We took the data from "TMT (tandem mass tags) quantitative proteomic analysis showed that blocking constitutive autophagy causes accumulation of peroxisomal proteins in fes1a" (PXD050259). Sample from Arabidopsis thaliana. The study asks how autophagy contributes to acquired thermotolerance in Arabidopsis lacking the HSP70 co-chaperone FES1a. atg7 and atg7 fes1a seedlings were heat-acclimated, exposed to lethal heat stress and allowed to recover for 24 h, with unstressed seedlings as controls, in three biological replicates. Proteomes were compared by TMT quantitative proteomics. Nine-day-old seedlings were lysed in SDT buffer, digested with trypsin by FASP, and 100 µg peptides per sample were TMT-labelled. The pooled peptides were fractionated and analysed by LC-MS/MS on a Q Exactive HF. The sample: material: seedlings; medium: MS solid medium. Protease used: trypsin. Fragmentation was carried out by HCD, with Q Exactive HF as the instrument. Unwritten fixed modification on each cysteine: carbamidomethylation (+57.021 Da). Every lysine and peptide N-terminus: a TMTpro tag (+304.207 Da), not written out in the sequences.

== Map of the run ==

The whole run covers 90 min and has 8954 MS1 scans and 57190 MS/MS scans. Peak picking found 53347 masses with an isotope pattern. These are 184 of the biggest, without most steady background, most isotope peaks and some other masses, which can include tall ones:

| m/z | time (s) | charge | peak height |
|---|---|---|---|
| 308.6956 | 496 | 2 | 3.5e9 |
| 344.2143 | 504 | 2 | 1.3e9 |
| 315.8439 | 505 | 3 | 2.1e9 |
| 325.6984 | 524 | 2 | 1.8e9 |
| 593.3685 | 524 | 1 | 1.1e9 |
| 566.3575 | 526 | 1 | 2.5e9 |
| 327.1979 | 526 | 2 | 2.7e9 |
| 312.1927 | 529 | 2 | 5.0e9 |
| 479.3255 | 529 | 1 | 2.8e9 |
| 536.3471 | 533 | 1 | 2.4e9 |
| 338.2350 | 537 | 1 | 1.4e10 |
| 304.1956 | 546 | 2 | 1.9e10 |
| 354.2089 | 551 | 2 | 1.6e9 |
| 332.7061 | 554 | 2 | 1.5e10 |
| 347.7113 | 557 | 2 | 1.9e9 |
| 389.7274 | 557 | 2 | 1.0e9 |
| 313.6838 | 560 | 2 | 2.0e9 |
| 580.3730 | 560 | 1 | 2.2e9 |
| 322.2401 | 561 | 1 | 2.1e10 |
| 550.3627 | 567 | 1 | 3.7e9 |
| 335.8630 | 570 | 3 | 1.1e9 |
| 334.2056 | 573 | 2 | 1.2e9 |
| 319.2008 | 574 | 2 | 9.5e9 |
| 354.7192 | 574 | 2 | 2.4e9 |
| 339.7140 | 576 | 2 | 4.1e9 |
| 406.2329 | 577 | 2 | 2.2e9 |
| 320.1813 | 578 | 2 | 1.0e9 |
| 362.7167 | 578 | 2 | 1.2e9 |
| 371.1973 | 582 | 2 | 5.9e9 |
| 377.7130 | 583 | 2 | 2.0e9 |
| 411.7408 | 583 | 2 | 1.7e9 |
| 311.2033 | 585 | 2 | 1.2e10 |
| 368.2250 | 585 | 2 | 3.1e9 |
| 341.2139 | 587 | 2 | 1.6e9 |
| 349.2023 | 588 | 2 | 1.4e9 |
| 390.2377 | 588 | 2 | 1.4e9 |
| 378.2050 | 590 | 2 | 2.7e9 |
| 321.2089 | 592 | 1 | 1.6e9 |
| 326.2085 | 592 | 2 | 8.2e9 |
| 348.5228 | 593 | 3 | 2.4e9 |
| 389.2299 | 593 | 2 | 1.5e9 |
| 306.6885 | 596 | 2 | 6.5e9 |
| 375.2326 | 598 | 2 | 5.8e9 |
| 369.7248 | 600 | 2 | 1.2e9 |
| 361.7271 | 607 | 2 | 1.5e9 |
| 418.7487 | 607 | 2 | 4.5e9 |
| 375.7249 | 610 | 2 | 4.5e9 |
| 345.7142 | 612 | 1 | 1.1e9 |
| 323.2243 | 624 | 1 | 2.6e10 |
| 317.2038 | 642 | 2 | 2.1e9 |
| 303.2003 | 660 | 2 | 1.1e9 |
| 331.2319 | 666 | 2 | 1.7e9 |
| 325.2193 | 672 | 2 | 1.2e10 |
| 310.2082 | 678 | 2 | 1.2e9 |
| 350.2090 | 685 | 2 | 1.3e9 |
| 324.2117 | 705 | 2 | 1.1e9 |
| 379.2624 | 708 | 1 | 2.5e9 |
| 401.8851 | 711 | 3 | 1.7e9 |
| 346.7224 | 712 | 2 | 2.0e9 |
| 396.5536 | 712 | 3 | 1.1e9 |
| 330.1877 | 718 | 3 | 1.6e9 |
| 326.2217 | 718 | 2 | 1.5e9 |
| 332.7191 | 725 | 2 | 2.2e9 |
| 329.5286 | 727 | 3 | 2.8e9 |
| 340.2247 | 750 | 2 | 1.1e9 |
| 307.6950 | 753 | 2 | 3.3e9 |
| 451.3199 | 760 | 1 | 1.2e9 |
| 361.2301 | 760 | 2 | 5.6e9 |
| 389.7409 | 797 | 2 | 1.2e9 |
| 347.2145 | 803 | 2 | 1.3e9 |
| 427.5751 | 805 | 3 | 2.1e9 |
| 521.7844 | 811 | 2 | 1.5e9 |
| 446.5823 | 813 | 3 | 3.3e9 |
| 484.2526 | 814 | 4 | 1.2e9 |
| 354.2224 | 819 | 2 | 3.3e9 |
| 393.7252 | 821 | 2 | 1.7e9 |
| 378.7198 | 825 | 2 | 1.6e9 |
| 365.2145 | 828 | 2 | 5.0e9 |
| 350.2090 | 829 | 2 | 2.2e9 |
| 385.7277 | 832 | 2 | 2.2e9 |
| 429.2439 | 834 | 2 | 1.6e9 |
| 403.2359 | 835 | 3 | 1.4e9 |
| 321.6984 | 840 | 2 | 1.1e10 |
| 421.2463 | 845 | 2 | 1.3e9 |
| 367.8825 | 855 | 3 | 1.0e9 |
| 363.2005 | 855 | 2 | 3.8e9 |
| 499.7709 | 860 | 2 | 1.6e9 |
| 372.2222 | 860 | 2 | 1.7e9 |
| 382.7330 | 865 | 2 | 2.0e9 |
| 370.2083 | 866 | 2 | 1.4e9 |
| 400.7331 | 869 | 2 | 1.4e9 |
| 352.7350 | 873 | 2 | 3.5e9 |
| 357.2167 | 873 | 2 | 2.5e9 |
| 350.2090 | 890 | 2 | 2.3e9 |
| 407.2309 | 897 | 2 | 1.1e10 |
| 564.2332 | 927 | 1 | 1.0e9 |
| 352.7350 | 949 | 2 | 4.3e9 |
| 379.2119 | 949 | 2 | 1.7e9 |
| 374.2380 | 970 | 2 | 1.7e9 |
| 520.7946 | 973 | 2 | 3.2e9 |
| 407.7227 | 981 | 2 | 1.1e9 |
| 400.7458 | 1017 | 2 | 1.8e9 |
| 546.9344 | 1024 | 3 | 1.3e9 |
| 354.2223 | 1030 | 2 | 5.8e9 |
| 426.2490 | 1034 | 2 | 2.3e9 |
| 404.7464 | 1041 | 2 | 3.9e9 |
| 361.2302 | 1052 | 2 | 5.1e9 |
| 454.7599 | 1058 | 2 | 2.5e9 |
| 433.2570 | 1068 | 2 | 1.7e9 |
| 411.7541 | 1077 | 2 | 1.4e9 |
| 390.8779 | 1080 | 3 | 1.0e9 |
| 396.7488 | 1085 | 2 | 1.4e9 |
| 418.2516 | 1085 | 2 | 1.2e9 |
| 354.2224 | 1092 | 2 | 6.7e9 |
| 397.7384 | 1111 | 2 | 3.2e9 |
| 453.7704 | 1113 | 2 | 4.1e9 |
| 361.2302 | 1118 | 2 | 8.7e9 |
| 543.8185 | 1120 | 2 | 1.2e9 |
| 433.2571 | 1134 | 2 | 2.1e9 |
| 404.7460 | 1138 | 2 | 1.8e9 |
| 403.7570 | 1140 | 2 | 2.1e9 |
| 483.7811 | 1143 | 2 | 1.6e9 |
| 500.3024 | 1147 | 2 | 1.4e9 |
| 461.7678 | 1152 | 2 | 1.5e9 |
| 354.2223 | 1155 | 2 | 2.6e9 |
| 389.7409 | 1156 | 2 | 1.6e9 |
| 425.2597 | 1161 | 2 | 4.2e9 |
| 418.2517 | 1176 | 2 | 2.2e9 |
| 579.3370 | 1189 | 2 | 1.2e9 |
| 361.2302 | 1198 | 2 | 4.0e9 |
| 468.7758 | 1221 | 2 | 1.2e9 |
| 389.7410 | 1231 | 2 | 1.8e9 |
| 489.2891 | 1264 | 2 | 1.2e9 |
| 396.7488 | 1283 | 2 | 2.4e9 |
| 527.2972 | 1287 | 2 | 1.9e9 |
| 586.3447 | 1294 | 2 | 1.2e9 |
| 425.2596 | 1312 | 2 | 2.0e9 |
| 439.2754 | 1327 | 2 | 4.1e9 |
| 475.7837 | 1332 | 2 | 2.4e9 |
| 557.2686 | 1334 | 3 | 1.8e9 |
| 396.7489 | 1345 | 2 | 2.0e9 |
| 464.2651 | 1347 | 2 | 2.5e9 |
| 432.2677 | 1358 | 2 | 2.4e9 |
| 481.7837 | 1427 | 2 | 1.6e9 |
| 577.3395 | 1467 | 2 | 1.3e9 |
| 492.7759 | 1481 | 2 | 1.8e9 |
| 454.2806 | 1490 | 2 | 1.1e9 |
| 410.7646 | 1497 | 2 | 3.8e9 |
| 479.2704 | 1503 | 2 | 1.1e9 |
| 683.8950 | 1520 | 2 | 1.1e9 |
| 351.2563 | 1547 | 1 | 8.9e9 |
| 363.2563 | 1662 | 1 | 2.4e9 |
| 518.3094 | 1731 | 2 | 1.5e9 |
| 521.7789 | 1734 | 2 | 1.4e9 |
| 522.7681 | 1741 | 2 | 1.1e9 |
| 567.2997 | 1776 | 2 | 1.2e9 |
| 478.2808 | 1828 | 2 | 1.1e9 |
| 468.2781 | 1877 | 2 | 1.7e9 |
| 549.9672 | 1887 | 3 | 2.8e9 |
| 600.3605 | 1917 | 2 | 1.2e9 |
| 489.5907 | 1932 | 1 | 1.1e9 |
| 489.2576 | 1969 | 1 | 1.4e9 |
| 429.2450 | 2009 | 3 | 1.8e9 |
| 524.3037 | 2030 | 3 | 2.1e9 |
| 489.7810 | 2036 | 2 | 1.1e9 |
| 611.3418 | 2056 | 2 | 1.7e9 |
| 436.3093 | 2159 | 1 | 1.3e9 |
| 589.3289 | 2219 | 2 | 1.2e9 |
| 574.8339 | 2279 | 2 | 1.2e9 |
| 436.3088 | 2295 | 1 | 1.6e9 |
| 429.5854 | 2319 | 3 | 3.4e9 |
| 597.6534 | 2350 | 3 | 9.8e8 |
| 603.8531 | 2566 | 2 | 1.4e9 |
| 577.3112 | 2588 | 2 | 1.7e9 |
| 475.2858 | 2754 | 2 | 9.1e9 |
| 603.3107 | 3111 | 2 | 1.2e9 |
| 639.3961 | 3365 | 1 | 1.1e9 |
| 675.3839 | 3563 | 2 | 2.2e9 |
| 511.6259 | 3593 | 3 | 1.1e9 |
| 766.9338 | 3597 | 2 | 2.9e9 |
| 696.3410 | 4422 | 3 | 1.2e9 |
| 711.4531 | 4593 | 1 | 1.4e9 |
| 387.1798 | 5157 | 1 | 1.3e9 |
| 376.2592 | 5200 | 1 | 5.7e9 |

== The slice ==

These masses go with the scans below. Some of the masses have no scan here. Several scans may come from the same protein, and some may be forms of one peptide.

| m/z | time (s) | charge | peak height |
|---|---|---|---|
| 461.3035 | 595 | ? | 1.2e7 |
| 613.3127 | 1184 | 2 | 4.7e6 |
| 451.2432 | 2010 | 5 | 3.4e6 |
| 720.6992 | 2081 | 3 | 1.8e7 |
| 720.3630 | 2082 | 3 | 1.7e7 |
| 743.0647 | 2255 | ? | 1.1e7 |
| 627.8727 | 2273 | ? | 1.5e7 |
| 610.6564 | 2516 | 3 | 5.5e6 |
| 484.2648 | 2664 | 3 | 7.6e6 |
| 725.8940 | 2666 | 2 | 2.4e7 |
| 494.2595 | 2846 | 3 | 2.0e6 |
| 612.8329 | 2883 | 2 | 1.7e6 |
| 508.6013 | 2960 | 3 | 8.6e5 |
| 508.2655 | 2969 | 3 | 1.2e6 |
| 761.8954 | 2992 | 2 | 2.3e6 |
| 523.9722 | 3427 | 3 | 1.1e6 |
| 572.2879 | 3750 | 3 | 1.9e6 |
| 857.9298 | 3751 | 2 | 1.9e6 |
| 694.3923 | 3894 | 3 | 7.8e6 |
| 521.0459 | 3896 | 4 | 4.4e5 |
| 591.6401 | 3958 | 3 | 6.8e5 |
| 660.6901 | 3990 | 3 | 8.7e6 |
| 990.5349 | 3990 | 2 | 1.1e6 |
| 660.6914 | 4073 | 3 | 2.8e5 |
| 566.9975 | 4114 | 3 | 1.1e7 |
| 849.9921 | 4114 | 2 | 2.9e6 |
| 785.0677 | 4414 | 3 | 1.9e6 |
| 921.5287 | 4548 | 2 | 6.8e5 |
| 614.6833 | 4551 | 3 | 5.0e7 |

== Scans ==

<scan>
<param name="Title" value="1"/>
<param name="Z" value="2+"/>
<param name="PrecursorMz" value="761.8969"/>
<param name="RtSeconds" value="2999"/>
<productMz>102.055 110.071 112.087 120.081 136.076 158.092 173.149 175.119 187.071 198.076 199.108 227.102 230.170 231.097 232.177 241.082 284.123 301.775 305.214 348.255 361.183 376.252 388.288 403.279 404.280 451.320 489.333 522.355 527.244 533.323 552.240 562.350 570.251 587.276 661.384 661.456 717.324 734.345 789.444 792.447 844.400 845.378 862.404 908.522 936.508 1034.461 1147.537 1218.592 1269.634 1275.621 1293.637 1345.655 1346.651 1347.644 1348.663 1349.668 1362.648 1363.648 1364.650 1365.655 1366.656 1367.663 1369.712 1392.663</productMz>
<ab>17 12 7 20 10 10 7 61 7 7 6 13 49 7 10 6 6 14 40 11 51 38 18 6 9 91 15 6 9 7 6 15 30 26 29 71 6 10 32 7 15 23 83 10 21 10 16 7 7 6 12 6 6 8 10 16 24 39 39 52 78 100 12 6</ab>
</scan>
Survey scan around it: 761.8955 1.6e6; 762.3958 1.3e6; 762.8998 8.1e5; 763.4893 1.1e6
Peptide: ALGDQFPEGER - very high, 99%
What each peak is: 175.119 is y1, 361.183 is y3, 587.276 is y5, 734.345 is y6, 862.404 is y7, 1034.461 is y9, 1147.537 is y10, 376.252 is b1, 489.333 is b2, 661.384 is b4, 789.444 is b5, 936.508 is b6, 1348.663 is b10, 158.092 is y1-NH3, 570.251 is y5-NH3, 717.324 is y6-NH3, 844.400 is y7-H2O, 845.378 is y7-NH3, 348.255 is a1, 284.123 is PEG internal, 102.055 is Imm-E, 112.087 is Imm-R-NH3, 120.081 is Imm-F, 305.214 is tag ion, 1349.668 is b10 13C

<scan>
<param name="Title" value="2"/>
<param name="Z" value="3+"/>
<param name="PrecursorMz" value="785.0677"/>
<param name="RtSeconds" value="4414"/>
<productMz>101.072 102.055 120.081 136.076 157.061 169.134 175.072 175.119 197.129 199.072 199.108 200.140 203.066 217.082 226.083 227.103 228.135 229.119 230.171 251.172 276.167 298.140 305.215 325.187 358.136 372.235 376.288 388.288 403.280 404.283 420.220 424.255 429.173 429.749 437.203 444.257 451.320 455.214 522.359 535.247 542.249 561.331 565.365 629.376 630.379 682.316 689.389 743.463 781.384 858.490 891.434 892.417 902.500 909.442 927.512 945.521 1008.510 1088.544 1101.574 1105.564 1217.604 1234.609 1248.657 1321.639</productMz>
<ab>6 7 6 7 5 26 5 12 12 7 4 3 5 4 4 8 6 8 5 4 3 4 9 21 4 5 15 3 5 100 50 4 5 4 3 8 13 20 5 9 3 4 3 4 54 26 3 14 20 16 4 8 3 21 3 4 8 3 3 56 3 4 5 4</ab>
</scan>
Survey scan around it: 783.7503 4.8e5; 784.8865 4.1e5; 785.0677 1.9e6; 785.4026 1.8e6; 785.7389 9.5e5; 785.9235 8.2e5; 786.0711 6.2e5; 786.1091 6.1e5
Peptide: VPELDSSSEPVQVFDGSTR - very high, 99%
What each peak is: 175.119 is y1, 276.167 is y2, 420.220 is y4, 535.247 is y5, 682.316 is y6, 781.384 is y7, 909.442 is y8, 1008.510 is y9, 1105.564 is y10, 1234.609 is y11, 1321.639 is y12, 404.283 is b1, 630.379 is b3, 743.463 is b4, 858.490 is b5, 945.521 is b6, 891.434 is y8-H2O, 892.417 is y8-NH3, 1088.544 is y10-NH3, 927.512 is b6-H2O, 1101.574 is b8-H2O, 376.288 is a1, 157.061 is SS-H2O internal, 169.134 is PV-CO internal, 175.072 is SS internal, 197.129 is PV internal, 199.072 is SE-H2O internal, 199.108 is PE-CO internal, 200.140 is VQ-CO internal, 203.066 is DS internal, 217.082 is SE internal, 227.103 is PE internal, 228.135 is VQ internal, 229.119 is LD internal, 325.187 is PVQ internal, 424.255 is PVQV internal, 455.214 is PELD internal, 542.249 is PELDS internal, 101.072 is Imm-Q, 102.055 is Imm-E, 120.081 is Imm-F, 305.215 is tag ion

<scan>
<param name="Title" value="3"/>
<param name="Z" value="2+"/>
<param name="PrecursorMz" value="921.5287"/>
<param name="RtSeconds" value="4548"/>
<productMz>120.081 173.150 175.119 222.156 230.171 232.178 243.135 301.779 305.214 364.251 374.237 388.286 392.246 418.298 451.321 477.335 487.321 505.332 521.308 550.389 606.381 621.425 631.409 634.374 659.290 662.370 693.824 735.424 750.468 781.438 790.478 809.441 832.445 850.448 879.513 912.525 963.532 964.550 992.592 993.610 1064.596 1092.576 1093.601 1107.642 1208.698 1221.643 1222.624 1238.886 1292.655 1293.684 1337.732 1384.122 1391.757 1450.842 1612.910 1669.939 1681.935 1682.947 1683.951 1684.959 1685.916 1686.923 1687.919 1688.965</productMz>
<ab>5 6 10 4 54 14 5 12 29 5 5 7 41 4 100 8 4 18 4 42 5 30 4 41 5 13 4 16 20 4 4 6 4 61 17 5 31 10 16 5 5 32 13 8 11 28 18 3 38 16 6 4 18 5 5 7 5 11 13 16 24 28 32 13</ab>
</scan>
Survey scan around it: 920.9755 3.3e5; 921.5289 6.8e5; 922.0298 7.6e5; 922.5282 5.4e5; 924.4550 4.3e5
Peptide: SLETDLEEAVK - high, 90%
What each peak is: 451.321 is y1, 550.389 is y2, 621.425 is y3, 750.468 is y4, 879.513 is y5, 992.592 is y6, 392.246 is b1, 505.332 is b2, 634.374 is b3, 735.424 is b4, 850.448 is b5, 963.532 is b6, 1092.576 is b7, 1292.655 is b9, 487.321 is b2-H2O, 832.445 is b5-H2O, 364.251 is a1, 477.335 is a2, 606.381 is a3, 912.525 is parent-H2O^2, 243.135 is LE internal, 305.214 is tag ion

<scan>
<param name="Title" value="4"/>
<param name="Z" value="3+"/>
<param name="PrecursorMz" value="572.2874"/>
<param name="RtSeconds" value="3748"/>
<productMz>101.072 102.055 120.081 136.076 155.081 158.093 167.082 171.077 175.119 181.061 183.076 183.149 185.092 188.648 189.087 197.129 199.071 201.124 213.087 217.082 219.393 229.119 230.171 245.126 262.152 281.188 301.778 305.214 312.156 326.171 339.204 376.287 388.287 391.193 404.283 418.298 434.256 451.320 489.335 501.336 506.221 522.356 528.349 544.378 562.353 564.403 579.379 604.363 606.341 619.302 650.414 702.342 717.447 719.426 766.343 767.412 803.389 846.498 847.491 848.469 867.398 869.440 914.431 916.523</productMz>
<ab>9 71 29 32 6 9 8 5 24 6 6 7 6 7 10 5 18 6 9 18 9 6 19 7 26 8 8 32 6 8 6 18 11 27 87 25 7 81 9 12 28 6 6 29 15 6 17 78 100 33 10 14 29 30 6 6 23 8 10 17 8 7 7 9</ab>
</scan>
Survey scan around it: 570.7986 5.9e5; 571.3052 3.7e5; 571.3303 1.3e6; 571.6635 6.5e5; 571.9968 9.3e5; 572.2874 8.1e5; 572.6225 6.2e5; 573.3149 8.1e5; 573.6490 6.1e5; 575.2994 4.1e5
Peptide: VSDLETM[+15.9949]LDESR - very high, 99%
What each peak is: 175.119 is y1, 262.152 is y2, 391.193 is y3, 506.221 is y4, 619.302 is y5, 766.343 is y6, 404.283 is b1, 606.341 is b3, 719.426 is b4, 848.469 is b5, 158.093 is y1-NH3, 245.126 is y2-NH3, 702.342 is y6-CH4SO, 803.389 is y7-CH4SO, 376.287 is a1, 102.055 is Imm-E, 305.214 is tag ion

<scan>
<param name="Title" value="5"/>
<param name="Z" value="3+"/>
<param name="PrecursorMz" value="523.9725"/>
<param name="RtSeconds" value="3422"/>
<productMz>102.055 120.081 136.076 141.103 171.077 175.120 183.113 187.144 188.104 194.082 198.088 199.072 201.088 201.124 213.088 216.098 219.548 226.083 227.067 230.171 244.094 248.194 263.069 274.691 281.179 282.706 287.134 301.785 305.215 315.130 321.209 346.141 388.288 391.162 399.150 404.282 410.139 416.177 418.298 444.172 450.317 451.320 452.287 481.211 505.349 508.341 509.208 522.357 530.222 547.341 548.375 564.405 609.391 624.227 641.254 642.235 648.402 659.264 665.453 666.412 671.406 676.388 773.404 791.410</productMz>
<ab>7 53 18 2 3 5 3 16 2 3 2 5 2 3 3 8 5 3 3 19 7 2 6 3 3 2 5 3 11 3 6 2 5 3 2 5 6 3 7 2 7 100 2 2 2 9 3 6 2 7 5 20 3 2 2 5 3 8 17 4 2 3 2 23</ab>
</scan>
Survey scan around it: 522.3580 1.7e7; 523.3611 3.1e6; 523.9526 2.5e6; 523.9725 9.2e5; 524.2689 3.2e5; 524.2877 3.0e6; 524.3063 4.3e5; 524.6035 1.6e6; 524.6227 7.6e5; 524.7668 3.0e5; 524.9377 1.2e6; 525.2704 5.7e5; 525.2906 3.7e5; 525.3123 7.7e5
Peptide: LEEDLGSAK - very high, 99%
What each peak is: 451.320 is y1, 522.357 is y2, 609.391 is y3, 666.412 is y4, 418.298 is b1, 547.341 is b2, 676.388 is b3, 791.410 is b4, 648.402 is y4-H2O, 773.404 is b4-H2O, 198.088 is GSA-H2O internal, 216.098 is GSA internal, 102.055 is Imm-E, 305.215 is tag ion

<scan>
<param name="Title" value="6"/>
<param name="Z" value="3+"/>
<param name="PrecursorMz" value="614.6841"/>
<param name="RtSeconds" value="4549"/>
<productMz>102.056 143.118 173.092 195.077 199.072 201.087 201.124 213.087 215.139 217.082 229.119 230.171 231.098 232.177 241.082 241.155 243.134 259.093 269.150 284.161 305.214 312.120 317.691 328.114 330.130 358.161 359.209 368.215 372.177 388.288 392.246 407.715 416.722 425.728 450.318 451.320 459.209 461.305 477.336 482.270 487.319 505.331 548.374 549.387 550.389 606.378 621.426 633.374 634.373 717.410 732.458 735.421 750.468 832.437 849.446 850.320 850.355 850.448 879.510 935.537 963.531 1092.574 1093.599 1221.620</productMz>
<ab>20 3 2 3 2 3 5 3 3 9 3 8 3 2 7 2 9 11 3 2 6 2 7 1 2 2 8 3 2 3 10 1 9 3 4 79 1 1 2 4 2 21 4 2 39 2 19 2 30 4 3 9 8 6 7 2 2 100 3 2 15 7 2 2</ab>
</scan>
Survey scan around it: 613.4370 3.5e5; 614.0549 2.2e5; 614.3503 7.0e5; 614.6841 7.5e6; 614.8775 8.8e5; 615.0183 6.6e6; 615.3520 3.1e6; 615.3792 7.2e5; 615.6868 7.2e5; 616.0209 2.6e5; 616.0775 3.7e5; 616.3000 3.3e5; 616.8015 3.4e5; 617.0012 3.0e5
The same neutral mass as scan 3, at another charge and at about the same time. The peaks in common include that scan's b5, b6, b7, y1, y2, y3, y4 and y5.
Peptide: SLETDLEEAVK - very high, 99%
What each peak is: 451.320 is y1, 550.389 is y2, 621.426 is y3, 750.468 is y4, 879.510 is y5, 392.246 is b1, 505.331 is b2, 634.373 is b3, 735.421 is b4, 850.448 is b5, 963.531 is b6, 1092.574 is b7, 1221.620 is b8, 732.458 is y4-H2O, 487.319 is b2-H2O, 717.410 is b4-H2O, 832.437 is b5-H2O, 477.336 is a2, 606.378 is a3, 935.537 is a6, 173.092 is EA-CO internal, 199.072 is TD-H2O internal, 201.087 is EA internal, 201.124 is DL-CO internal, 213.087 is ET-H2O internal, 215.139 is LE-CO internal, 217.082 is TD internal, 229.119 is DL internal, 231.098 is ET internal, 241.082 is EE-H2O internal, 243.134 is LE internal, 259.093 is EE internal, 312.120 is EEA-H2O internal, 330.130 is EEA internal, 358.161 is DLE internal, 372.177 is LEE internal, 459.209 is LETD internal, 102.056 is Imm-E, 305.214 is tag ion

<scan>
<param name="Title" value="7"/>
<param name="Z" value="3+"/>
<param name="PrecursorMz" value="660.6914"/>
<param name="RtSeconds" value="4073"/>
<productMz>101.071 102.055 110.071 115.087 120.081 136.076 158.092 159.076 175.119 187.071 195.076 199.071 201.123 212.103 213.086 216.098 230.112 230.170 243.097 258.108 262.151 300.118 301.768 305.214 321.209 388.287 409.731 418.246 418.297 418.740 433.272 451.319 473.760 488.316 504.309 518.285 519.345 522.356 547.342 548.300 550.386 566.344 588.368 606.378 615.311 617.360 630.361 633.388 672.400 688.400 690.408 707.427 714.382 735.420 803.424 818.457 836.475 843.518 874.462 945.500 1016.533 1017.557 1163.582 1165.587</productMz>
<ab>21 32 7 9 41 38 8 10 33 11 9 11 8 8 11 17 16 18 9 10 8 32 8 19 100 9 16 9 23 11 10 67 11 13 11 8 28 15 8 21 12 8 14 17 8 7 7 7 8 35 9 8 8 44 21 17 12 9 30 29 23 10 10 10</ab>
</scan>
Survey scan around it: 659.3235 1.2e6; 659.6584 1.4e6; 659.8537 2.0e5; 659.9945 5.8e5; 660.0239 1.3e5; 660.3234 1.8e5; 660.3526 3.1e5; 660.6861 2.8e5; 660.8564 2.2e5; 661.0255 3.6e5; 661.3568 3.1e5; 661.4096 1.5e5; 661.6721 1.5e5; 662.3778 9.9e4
Peptide: LTSETQAAADAELISR - very high, 99%
What each peak is: 175.119 is y1, 262.151 is y2, 488.316 is y4, 617.360 is y5, 688.400 is y6, 803.424 is y7, 874.462 is y8, 945.500 is y9, 1016.533 is y10, 418.297 is b1, 519.345 is b2, 606.378 is b3, 735.420 is b4, 836.475 is b5, 158.092 is y1-NH3, 588.368 is b3-H2O, 818.457 is b5-H2O, 1017.557 is b7-H2O, 707.427 is a4, 258.108 is AAD internal, 101.071 is Imm-Q, 102.055 is Imm-E, 305.214 is tag ion

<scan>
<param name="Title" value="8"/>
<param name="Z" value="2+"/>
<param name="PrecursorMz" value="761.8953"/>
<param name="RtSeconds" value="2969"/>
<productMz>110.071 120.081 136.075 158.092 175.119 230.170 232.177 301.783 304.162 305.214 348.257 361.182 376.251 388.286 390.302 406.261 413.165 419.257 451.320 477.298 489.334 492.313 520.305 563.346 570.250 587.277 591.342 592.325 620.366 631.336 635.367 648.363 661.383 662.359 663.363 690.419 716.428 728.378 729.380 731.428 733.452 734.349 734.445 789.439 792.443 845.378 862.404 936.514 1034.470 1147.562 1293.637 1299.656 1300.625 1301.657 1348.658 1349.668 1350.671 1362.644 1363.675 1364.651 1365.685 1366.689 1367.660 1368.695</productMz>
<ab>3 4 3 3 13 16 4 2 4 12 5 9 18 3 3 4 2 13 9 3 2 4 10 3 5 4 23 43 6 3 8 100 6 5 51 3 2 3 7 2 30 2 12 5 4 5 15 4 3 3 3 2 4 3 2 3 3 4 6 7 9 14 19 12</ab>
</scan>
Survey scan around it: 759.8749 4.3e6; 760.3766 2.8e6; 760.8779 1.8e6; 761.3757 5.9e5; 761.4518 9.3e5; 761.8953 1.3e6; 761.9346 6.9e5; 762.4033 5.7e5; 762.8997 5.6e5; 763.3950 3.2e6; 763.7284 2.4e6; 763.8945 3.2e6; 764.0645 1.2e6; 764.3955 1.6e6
Same precursor as scan 1. Shared peaks include scan 1's b5, b6, b10, y1, y3, y5, y6 and y7.
Peptide: ALGDQFPEGER - very high, 99%
What each peak is: 175.119 is y1, 304.162 is y2, 361.182 is y3, 587.277 is y5, 734.349 is y6, 862.404 is y7, 376.251 is b1, 489.334 is b2, 661.383 is b4, 789.439 is b5, 936.514 is b6, 1348.658 is b10, 158.092 is y1-NH3, 570.250 is y5-NH3, 845.378 is y7-NH3, 348.257 is a1, 120.081 is Imm-F, 305.214 is tag ion, 1349.668 is b10 13C, 1350.671 is b10 13C2

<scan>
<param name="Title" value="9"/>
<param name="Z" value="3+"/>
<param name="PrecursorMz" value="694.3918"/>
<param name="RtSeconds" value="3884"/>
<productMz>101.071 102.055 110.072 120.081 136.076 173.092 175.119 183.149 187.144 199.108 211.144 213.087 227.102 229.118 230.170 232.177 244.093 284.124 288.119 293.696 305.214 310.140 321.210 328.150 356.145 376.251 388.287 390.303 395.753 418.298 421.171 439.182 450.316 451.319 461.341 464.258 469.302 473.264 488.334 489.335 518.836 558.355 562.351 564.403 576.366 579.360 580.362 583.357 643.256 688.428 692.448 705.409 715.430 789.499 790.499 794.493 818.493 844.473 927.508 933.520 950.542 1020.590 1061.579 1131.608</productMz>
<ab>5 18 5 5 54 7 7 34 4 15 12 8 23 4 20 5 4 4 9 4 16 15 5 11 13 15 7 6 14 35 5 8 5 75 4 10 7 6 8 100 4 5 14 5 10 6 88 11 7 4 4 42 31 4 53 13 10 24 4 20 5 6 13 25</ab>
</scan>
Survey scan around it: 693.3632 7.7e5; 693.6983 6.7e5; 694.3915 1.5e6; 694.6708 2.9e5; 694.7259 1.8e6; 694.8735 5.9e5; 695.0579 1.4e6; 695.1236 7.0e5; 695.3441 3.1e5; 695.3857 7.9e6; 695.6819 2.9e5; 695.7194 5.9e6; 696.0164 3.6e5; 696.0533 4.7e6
Peptide: AISEIDQPETLEK - very high, 99%
What each peak is: 451.319 is y1, 580.362 is y2, 794.493 is y4, 1020.590 is y6, 376.251 is b1, 489.335 is b2, 576.366 is b3, 705.409 is b4, 818.493 is b5, 933.520 is b6, 1061.579 is b7, 562.351 is y2-H2O, 558.355 is b3-H2O, 461.341 is a2, 790.499 is a5, 199.108 is PE-CO internal, 227.102 is PE internal, 229.118 is ID internal, 244.093 is DQ internal, 310.140 is PET-H2O internal, 328.150 is PET internal, 101.071 is Imm-Q, 102.055 is Imm-E, 305.214 is tag ion

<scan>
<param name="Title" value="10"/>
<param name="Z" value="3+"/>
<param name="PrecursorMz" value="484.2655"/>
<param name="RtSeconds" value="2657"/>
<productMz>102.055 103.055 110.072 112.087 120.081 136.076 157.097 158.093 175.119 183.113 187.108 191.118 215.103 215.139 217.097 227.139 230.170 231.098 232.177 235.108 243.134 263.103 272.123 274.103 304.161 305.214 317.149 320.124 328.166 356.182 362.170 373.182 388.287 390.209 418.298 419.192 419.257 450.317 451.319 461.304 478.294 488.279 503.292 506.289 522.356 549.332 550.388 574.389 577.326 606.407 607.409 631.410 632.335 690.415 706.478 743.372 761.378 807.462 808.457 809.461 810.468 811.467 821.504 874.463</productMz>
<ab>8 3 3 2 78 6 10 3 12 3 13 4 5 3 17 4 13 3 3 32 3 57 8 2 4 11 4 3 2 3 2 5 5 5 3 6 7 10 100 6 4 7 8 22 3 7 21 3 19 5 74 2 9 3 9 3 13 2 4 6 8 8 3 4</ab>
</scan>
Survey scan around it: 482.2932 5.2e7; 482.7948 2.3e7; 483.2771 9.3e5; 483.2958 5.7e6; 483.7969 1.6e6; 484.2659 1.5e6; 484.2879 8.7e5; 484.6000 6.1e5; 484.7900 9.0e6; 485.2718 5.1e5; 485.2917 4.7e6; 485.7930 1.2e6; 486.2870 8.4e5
Peptide: NSAIEELNTR - very high, 99%
What each peak is: 175.119 is y1, 390.209 is y3, 503.292 is y4, 632.335 is y5, 761.378 is y6, 874.463 is y7, 419.257 is b1, 506.289 is b2, 577.326 is b3, 690.415 is b4, 158.093 is y1-NH3, 373.182 is y3-NH3, 743.372 is y6-H2O, 488.279 is b2-H2O, 478.294 is a2, 549.332 is a3, 102.055 is Imm-E, 112.087 is Imm-R-NH3, 305.214 is tag ion

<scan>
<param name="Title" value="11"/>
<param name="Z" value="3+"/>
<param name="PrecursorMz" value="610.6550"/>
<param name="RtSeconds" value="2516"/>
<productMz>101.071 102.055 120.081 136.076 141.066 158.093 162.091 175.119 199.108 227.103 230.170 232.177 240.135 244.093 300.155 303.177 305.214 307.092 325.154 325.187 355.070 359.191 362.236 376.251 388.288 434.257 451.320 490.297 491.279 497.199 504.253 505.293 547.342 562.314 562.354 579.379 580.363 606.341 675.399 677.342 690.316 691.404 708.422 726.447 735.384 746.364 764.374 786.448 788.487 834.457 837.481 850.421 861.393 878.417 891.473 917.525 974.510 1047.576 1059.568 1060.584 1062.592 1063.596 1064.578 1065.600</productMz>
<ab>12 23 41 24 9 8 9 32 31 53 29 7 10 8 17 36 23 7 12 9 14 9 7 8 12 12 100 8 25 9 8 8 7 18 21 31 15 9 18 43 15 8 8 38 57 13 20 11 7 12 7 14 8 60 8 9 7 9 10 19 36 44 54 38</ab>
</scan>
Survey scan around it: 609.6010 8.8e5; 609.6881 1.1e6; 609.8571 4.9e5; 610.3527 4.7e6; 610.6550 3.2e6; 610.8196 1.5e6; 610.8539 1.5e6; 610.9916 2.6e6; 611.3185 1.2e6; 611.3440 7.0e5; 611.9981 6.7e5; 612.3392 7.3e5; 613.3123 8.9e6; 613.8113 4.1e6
Peptide: GEADSNPEFQK - very high, 99%
What each peak is: 451.320 is y1, 579.379 is y2, 726.447 is y3, 362.236 is b1, 491.279 is b2, 562.314 is b3, 677.342 is b4, 764.374 is b5, 878.417 is b6, 562.354 is y2-NH3, 837.481 is y4-H2O, 746.364 is b5-H2O, 861.393 is b6-NH3, 850.421 is a6, 101.071 is Imm-Q, 102.055 is Imm-E, 120.081 is Imm-F, 305.214 is tag ion

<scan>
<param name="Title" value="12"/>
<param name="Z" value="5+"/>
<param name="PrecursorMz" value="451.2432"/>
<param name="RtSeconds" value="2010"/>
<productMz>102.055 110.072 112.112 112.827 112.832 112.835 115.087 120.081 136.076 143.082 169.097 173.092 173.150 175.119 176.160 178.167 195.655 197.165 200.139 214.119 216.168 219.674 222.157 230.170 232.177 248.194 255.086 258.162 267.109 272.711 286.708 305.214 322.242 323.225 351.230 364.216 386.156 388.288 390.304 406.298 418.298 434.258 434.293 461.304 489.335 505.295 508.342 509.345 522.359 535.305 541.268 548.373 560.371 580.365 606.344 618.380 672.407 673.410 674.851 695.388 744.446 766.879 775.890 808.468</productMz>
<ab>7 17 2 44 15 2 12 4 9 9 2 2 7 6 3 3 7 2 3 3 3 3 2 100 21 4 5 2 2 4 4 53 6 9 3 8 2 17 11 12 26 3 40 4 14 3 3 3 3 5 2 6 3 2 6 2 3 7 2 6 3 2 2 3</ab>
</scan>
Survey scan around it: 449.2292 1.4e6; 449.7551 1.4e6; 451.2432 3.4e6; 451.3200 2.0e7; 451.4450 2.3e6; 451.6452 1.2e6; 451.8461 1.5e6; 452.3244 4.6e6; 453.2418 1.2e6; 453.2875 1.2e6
Peptide: IAAAASDHHEHIKDE - very high, 99%
What each peak is: 695.388 is y3, 808.468 is y4, 674.851 is y8^2, 775.890 is y10^2, 541.268 is y11^3, 418.298 is b1, 489.335 is b2, 560.371 is b3, 766.879 is y10-H2O^2, 390.304 is a1, 102.055 is Imm-E, 110.072 is Imm-H, 305.214 is tag ion

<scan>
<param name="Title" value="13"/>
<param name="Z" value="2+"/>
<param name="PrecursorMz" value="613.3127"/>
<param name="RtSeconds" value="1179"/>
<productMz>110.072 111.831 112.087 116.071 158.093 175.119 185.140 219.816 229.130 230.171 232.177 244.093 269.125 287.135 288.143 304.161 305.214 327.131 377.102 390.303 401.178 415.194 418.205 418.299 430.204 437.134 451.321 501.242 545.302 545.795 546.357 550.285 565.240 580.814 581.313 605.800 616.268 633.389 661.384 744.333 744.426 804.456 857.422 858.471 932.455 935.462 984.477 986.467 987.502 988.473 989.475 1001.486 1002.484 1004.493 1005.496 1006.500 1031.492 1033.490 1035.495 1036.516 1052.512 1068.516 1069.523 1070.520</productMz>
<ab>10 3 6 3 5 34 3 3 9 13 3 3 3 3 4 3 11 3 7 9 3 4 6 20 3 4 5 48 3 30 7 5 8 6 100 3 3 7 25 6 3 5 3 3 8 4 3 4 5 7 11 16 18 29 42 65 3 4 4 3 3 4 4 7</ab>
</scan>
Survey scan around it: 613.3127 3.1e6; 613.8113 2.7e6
Peptide: IQDM[+15.9949]NER - very high, 99%
What each peak is: 175.119 is y1, 304.161 is y2, 418.205 is y3, 565.240 is y4, 418.299 is b1, 546.357 is b2, 661.384 is b3, 158.093 is y1-NH3, 287.135 is y2-NH3, 401.178 is y3-NH3, 501.242 is y4-CH4SO, 616.268 is y5-CH4SO, 744.333 is y6-CH4SO, 744.426 is b4-CH4SO, 987.502 is b6-CH4SO, 1033.490 is b6-H2O, 390.303 is a1, 633.389 is a3, 581.313 is parent-CH4SO^2, 112.087 is Imm-R-NH3, 305.214 is tag ion

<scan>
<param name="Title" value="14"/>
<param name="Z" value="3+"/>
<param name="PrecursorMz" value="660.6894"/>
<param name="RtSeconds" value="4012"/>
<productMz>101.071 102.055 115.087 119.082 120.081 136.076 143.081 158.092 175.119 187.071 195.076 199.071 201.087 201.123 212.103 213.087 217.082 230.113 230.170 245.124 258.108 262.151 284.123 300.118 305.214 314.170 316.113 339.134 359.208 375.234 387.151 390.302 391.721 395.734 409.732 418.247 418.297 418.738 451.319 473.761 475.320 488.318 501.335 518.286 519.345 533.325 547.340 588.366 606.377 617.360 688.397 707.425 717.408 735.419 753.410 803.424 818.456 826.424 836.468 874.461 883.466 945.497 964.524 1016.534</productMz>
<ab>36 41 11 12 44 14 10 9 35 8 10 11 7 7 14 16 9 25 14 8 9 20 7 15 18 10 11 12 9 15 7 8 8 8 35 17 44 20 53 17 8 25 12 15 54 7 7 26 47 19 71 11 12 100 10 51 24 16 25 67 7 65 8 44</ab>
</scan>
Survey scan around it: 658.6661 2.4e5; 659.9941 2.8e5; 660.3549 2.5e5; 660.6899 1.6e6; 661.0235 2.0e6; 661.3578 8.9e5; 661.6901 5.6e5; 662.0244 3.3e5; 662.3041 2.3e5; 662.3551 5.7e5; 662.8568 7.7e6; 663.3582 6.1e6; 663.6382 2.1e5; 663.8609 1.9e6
The same precursor as scan 7. The peaks in common include that scan's y2, y4, y5, y6, y7, y8, y9 and y10.
Peptide: LTSETQAAADAELISR - very high, 99%
What each peak is: 175.119 is y1, 262.151 is y2, 375.234 is y3, 488.318 is y4, 617.360 is y5, 688.397 is y6, 803.424 is y7, 874.461 is y8, 945.497 is y9, 1016.534 is y10, 418.297 is b1, 519.345 is b2, 606.377 is b3, 735.419 is b4, 836.468 is b5, 964.524 is b6, 158.092 is y1-NH3, 245.124 is y2-NH3, 501.335 is b2-H2O, 588.366 is b3-H2O, 717.408 is b4-H2O, 818.456 is b5-H2O, 390.302 is a1, 707.425 is a4, 115.087 is AA-CO internal, 143.081 is AA internal, 187.071 is AD internal, 199.071 is SE-H2O internal, 201.087 is AE internal, 201.123 is IS internal, 212.103 is TQ-H2O internal, 217.082 is SE internal, 230.113 is TQ internal, 258.108 is AAD internal, 314.170 is AEL internal, 316.113 is DAE internal, 387.151 is ADAE internal, 101.071 is Imm-Q, 102.055 is Imm-E, 305.214 is tag ion

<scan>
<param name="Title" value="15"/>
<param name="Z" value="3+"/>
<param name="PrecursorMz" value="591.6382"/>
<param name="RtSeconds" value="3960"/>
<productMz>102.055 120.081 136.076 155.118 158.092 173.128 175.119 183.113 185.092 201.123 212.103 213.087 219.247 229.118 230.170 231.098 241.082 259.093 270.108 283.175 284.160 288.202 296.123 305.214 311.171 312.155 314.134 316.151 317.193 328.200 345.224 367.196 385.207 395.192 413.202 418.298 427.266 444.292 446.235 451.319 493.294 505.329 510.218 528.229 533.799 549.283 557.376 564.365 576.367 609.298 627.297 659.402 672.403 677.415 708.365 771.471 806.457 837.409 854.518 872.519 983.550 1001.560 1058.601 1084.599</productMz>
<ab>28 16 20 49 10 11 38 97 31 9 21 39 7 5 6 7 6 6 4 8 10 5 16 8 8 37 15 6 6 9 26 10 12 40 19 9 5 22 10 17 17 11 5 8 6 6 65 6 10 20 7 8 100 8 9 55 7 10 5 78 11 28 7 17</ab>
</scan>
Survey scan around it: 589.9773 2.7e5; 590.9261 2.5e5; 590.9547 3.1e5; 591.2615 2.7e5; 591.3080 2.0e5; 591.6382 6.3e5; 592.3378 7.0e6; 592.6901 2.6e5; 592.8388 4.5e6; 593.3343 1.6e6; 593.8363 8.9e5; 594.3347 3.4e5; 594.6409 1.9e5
Peptide: LSATEEEVYEAAR picked at isotope +1 - high, 90%
What each peak is: 175.119 is y1, 317.193 is y3, 446.235 is y4, 609.298 is y5, 708.365 is y6, 837.409 is y7, 418.298 is b1, 505.329 is b2, 576.367 is b3, 677.415 is b4, 806.457 is b5, 158.092 is y1-NH3, 659.402 is b4-H2O, 102.055 is Imm-E, 136.076 is Imm-Y, 305.214 is tag ion

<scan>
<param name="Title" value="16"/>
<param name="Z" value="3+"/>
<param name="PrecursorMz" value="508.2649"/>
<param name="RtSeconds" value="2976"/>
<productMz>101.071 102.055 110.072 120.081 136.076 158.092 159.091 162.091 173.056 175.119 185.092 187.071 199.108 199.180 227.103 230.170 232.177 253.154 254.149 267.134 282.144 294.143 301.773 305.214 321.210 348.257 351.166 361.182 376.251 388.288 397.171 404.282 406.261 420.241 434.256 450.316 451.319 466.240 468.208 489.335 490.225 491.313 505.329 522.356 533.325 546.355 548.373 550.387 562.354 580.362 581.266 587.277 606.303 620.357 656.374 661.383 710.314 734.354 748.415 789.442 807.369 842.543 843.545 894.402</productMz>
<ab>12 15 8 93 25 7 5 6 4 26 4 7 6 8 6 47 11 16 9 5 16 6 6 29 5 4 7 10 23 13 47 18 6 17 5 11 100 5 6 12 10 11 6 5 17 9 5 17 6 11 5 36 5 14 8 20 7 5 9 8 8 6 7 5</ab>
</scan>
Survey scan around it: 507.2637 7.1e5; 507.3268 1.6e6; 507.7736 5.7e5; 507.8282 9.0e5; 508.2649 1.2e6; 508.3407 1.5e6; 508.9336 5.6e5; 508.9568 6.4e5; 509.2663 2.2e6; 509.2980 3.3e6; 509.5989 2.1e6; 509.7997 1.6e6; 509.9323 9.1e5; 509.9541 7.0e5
Same neutral mass as scan 8, in a different charge state and at about the same time. Shared peaks include scan 8's b1, b2, b4, b5, y1, y3 and y5.
Peptide: ALGDQFPEGER - very high, 99%
What each peak is: 175.119 is y1, 361.182 is y3, 490.225 is y4, 587.277 is y5, 294.143 is y5^2, 376.251 is b1, 489.335 is b2, 546.355 is b3, 661.383 is b4, 789.442 is b5, 158.092 is y1-NH3, 348.257 is a1, 101.071 is Imm-Q, 102.055 is Imm-E, 120.081 is Imm-F, 305.214 is tag ion

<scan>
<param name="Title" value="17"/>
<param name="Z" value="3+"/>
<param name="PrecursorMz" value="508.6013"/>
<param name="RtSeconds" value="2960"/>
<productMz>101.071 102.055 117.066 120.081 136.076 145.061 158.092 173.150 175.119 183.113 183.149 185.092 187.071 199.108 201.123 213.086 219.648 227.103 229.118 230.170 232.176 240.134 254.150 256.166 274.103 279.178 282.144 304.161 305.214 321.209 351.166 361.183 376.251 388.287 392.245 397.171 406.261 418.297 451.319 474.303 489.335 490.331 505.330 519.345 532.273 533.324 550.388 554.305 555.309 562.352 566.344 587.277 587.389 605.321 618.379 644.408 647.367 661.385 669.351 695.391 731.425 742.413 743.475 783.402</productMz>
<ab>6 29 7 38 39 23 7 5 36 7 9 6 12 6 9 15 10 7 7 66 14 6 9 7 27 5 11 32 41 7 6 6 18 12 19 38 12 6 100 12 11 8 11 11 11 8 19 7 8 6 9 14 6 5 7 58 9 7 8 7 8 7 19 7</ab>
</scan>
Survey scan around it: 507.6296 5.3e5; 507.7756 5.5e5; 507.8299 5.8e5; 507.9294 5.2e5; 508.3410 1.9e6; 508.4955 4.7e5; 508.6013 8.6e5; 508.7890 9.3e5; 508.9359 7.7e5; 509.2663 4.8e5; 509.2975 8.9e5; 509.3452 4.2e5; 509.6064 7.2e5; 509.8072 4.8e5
Peptide: ALGDQFPEGER picked at isotope +1 - very high, 99%
What each peak is: 175.119 is y1, 304.161 is y2, 361.183 is y3, 587.277 is y5, 376.251 is b1, 489.335 is b2, 661.385 is b4, 158.092 is y1-NH3, 101.071 is Imm-Q, 102.055 is Imm-E, 120.081 is Imm-F, 305.214 is tag ion

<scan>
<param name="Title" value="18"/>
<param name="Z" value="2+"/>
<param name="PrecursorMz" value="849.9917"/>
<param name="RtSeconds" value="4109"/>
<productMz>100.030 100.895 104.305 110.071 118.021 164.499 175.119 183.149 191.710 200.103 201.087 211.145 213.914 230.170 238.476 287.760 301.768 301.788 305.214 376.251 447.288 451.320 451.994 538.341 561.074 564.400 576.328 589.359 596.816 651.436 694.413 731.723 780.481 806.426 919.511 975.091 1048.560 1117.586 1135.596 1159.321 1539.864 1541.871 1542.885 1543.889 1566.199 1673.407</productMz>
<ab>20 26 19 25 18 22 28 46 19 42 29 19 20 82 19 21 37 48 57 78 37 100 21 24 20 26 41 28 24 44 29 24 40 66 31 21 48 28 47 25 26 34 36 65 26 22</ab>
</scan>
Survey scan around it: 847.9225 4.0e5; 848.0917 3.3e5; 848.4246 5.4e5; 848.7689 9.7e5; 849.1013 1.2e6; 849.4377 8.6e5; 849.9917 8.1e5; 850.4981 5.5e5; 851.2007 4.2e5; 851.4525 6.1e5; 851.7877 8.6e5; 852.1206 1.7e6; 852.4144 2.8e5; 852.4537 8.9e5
Peptide: AAEETIESLK - very high, 99%
What each peak is: 451.320 is y1, 564.400 is y2, 651.436 is y3, 780.481 is y4, 376.251 is b1, 447.288 is b2, 576.328 is b3, 806.426 is b5, 919.511 is b6, 1048.560 is b7, 1135.596 is b8, 1117.586 is b8-H2O, 305.214 is tag ion

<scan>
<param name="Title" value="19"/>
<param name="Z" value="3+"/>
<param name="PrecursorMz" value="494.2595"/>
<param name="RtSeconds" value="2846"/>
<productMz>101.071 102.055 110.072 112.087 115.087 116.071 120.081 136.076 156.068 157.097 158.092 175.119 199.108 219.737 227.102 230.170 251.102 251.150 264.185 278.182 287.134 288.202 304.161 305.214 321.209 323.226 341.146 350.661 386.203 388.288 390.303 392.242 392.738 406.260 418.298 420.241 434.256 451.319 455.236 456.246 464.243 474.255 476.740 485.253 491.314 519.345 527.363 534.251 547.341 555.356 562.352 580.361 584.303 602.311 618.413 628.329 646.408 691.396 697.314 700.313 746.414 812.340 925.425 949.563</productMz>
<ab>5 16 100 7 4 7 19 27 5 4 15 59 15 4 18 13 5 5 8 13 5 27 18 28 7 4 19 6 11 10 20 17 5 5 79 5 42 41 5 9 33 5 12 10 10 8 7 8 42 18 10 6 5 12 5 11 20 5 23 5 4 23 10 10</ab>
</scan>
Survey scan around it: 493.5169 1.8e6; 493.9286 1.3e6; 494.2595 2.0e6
Peptide: LHLDYTEER picked at isotope +1 - high, 90%
What each peak is: 175.119 is y1, 304.161 is y2, 534.251 is y4, 697.314 is y5, 812.340 is y6, 925.425 is y7, 418.298 is b1, 555.356 is b2, 278.182 is b2^2, 158.092 is y1-NH3, 287.134 is y2-NH3, 390.303 is a1, 527.363 is a2, 251.150 is HL internal, 102.055 is Imm-E, 110.072 is Imm-H, 112.087 is Imm-R-NH3, 136.076 is Imm-Y, 305.214 is tag ion

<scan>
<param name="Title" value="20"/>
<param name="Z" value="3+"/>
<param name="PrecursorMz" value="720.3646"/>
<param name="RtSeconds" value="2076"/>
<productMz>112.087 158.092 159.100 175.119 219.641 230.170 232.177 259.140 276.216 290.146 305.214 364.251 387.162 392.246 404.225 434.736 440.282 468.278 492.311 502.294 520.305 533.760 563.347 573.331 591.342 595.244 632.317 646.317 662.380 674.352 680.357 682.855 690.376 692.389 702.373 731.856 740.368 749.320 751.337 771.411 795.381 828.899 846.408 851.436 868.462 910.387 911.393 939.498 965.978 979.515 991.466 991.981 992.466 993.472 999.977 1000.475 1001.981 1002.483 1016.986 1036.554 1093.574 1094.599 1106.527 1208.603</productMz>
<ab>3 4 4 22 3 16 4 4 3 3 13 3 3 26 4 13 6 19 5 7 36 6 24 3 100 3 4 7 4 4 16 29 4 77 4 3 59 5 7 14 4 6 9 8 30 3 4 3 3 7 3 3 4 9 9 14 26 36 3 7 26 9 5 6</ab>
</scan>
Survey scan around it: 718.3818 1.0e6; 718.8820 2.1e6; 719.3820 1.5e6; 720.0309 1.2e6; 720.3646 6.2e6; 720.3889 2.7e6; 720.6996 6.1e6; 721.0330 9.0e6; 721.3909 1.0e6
Peptide: YPDDRDGPAPPGNVGATR - very high, 99%
What each peak is: 175.119 is y1, 404.225 is y4, 674.352 is y7, 771.411 is y8, 868.462 is y9, 434.736 is y9^2, 939.498 is y10, 1036.554 is y11, 1093.574 is y12, 1208.603 is y13, 682.855 is y14^2, 740.368 is y15^2, 846.408 is y17^2, 468.278 is b1, 680.357 is b3, 795.381 is b4, 533.760 is b6^2, 646.317 is b9^2, 828.899 is b13^2, 158.092 is y1-NH3, 259.140 is y2-NH3, 851.436 is y9-NH3, 731.856 is y15-NH3^2, 440.282 is a1, 387.162 is DDR internal, 112.087 is Imm-R-NH3, 305.214 is tag ion

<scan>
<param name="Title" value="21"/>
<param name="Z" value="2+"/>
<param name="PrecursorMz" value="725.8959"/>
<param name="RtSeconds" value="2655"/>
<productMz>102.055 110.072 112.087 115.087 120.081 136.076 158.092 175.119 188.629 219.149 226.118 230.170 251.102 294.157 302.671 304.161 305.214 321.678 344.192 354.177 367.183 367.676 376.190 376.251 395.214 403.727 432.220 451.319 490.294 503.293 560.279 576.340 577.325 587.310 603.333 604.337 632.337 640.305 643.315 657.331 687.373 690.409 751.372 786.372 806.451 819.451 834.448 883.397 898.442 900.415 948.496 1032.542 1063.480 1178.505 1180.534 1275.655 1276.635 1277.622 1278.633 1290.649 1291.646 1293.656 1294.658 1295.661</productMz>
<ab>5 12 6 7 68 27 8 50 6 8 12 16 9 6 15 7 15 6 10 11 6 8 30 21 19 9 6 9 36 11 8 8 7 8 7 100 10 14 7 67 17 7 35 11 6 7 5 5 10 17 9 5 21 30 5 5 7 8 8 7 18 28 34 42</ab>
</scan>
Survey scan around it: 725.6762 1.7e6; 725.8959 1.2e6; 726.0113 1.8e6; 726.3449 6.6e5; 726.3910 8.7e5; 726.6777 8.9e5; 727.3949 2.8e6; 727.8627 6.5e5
The same neutral mass as scan 10, in a different charge state and at about the same time. The peaks in common include that scan's b3, b4, y1, y4 and y5.
Peptide: NSAIEELNTR - high, 90%
What each peak is: 175.119 is y1, 503.293 is y4, 632.337 is y5, 1032.542 is y9, 577.325 is b3, 690.409 is b4, 819.451 is b5, 948.496 is b6, 158.092 is y1-NH3, 102.055 is Imm-E, 112.087 is Imm-R-NH3, 305.214 is tag ion

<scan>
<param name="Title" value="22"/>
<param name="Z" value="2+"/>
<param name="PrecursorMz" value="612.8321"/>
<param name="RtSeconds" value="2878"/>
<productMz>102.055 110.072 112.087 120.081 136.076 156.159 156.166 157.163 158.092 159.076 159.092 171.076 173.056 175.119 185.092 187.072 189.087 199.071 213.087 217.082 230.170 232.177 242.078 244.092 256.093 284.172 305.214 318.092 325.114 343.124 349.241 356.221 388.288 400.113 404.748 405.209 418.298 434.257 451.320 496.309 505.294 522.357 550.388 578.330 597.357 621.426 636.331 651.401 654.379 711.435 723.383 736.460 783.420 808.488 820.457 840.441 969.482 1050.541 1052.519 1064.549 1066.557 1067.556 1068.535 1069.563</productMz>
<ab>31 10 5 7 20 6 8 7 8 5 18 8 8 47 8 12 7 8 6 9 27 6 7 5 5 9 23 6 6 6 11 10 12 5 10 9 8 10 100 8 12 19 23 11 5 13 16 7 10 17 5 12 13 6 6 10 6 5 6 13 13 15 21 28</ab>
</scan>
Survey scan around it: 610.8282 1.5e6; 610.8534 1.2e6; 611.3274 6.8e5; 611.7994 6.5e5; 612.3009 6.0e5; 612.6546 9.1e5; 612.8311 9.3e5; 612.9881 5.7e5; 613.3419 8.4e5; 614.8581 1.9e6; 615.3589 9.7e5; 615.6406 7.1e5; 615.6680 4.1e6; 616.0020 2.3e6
Peptide: LCLETER - high, 85% / something unlisted - very low, 15%
What each peak is: 175.119 is y1, 405.209 is y3, 418.298 is b1, 578.330 is b2, 820.457 is b4, 1050.541 is b6, 158.092 is y1-NH3, 102.055 is Imm-E, 112.087 is Imm-R-NH3, 305.214 is tag ion

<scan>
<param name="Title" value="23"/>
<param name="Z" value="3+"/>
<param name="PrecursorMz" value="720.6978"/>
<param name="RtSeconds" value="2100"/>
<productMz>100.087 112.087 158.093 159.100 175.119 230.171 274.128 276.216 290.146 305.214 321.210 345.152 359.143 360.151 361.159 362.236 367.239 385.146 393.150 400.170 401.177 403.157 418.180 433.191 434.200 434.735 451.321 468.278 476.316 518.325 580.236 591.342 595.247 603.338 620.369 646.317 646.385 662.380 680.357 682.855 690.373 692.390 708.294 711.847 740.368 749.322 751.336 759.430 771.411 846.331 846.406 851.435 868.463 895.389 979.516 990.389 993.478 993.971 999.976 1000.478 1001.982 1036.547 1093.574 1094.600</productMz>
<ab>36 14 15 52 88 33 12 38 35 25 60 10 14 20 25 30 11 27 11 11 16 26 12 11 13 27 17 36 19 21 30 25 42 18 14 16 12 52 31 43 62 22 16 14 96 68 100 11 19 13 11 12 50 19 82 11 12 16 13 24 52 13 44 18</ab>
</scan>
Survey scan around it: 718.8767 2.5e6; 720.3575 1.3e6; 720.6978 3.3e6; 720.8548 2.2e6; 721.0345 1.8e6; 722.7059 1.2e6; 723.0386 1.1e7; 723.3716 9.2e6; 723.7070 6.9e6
Peptide: YPDDRDGPAPPGNVGATR picked at isotope +1 - high, 90%
What each peak is: 175.119 is y1, 771.411 is y8, 868.463 is y9, 434.735 is y9^2, 1036.547 is y11, 1093.574 is y12, 682.855 is y14^2, 740.368 is y15^2, 846.406 is y17^2, 468.278 is b1, 680.357 is b3, 646.317 is b9^2, 158.093 is y1-NH3, 851.435 is y9-NH3, 112.087 is Imm-R-NH3, 305.214 is tag ion

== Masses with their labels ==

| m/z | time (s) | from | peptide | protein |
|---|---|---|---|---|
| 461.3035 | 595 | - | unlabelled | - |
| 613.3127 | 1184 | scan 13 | IQDM[+15.9949]NER | TIM44-2 |
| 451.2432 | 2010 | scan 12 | IAAAASDHHEHIKDE | PHOS34 |
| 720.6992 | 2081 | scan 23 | YPDDRDGPAPPGNVGATR picked at isotope +1 | PHOS34 |
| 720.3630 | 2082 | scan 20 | YPDDRDGPAPPGNVGATR | PHOS34 |
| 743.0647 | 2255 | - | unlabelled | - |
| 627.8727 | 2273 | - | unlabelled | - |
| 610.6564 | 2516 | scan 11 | GEADSNPEFQK | TIM44-2 |
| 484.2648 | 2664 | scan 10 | NSAIEELNTR | MFP1 |
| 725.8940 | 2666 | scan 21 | NSAIEELNTR | MFP1 |
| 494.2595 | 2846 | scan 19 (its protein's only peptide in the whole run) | LHLDYTEER picked at isotope +1 | CBSCBSPB4 (rests on one peptide) |
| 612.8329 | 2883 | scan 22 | LCLETER | PHOS34 |
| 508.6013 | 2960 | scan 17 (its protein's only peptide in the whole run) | ALGDQFPEGER picked at isotope +1 | UBP3 (or a close relative) (rests on one peptide) |
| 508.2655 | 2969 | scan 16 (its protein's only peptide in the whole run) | ALGDQFPEGER | UBP3 (or a close relative) (rests on one peptide) |
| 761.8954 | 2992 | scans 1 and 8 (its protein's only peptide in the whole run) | ALGDQFPEGER | UBP3 (or a close relative) (rests on one peptide) |
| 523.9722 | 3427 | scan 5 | LEEDLGSAK | MFP1 |
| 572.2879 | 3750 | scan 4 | VSDLETM[+15.9949]LDESR | MFP1 |
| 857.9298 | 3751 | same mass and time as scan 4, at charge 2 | VSDLETM[+15.9949]LDESR | MFP1 |
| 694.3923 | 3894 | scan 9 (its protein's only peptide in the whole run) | AISEIDQPETLEK | FACT (rests on one peptide) |
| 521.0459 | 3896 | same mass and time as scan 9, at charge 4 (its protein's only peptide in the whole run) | AISEIDQPETLEK | FACT (rests on one peptide) |
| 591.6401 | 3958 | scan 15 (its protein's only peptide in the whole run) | LSATEEEVYEAAR picked at isotope +1 | ABCB25 (rests on one peptide) |
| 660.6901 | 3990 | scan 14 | LTSETQAAADAELISR | MFP1 |
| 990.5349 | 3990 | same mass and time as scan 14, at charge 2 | LTSETQAAADAELISR | MFP1 |
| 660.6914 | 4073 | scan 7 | LTSETQAAADAELISR | MFP1 |
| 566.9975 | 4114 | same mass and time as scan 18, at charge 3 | AAEETIESLK | MFP1 |
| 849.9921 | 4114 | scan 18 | AAEETIESLK | MFP1 |
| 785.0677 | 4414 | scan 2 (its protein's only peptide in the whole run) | VPELDSSSEPVQVFDGSTR | GSTL2 (rests on one peptide) |
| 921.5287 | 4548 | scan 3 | SLETDLEEAVK | MFP1 |
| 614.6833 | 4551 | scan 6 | SLETDLEEAVK | MFP1 |

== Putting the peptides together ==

- Scans 3, 4, 5, 6, 7, 10, 14, 18 and 21: 6 peptides of MAR-binding filament-like protein 1 (MFP1, Q9LW85). These scans cover residues 153-162, 338-347, 374-389, 457-468, 589-599 and 674-682 of its 726 residues.
- Scans 11 and 13: 2 peptides of Mitochondrial import inner membrane translocase subunit TIM44-2 (TIM44-2, Q5XF06). These scans cover residues 57-67 and 297-303 of its 469 residues.
- Scans 12, 20, 22 and 23: 3 peptides of Universal stress protein PHOS34 (PHOS34, Q8L4N1). These scans cover residues 155-161, 205-222 and 246-260 of its 260 residues.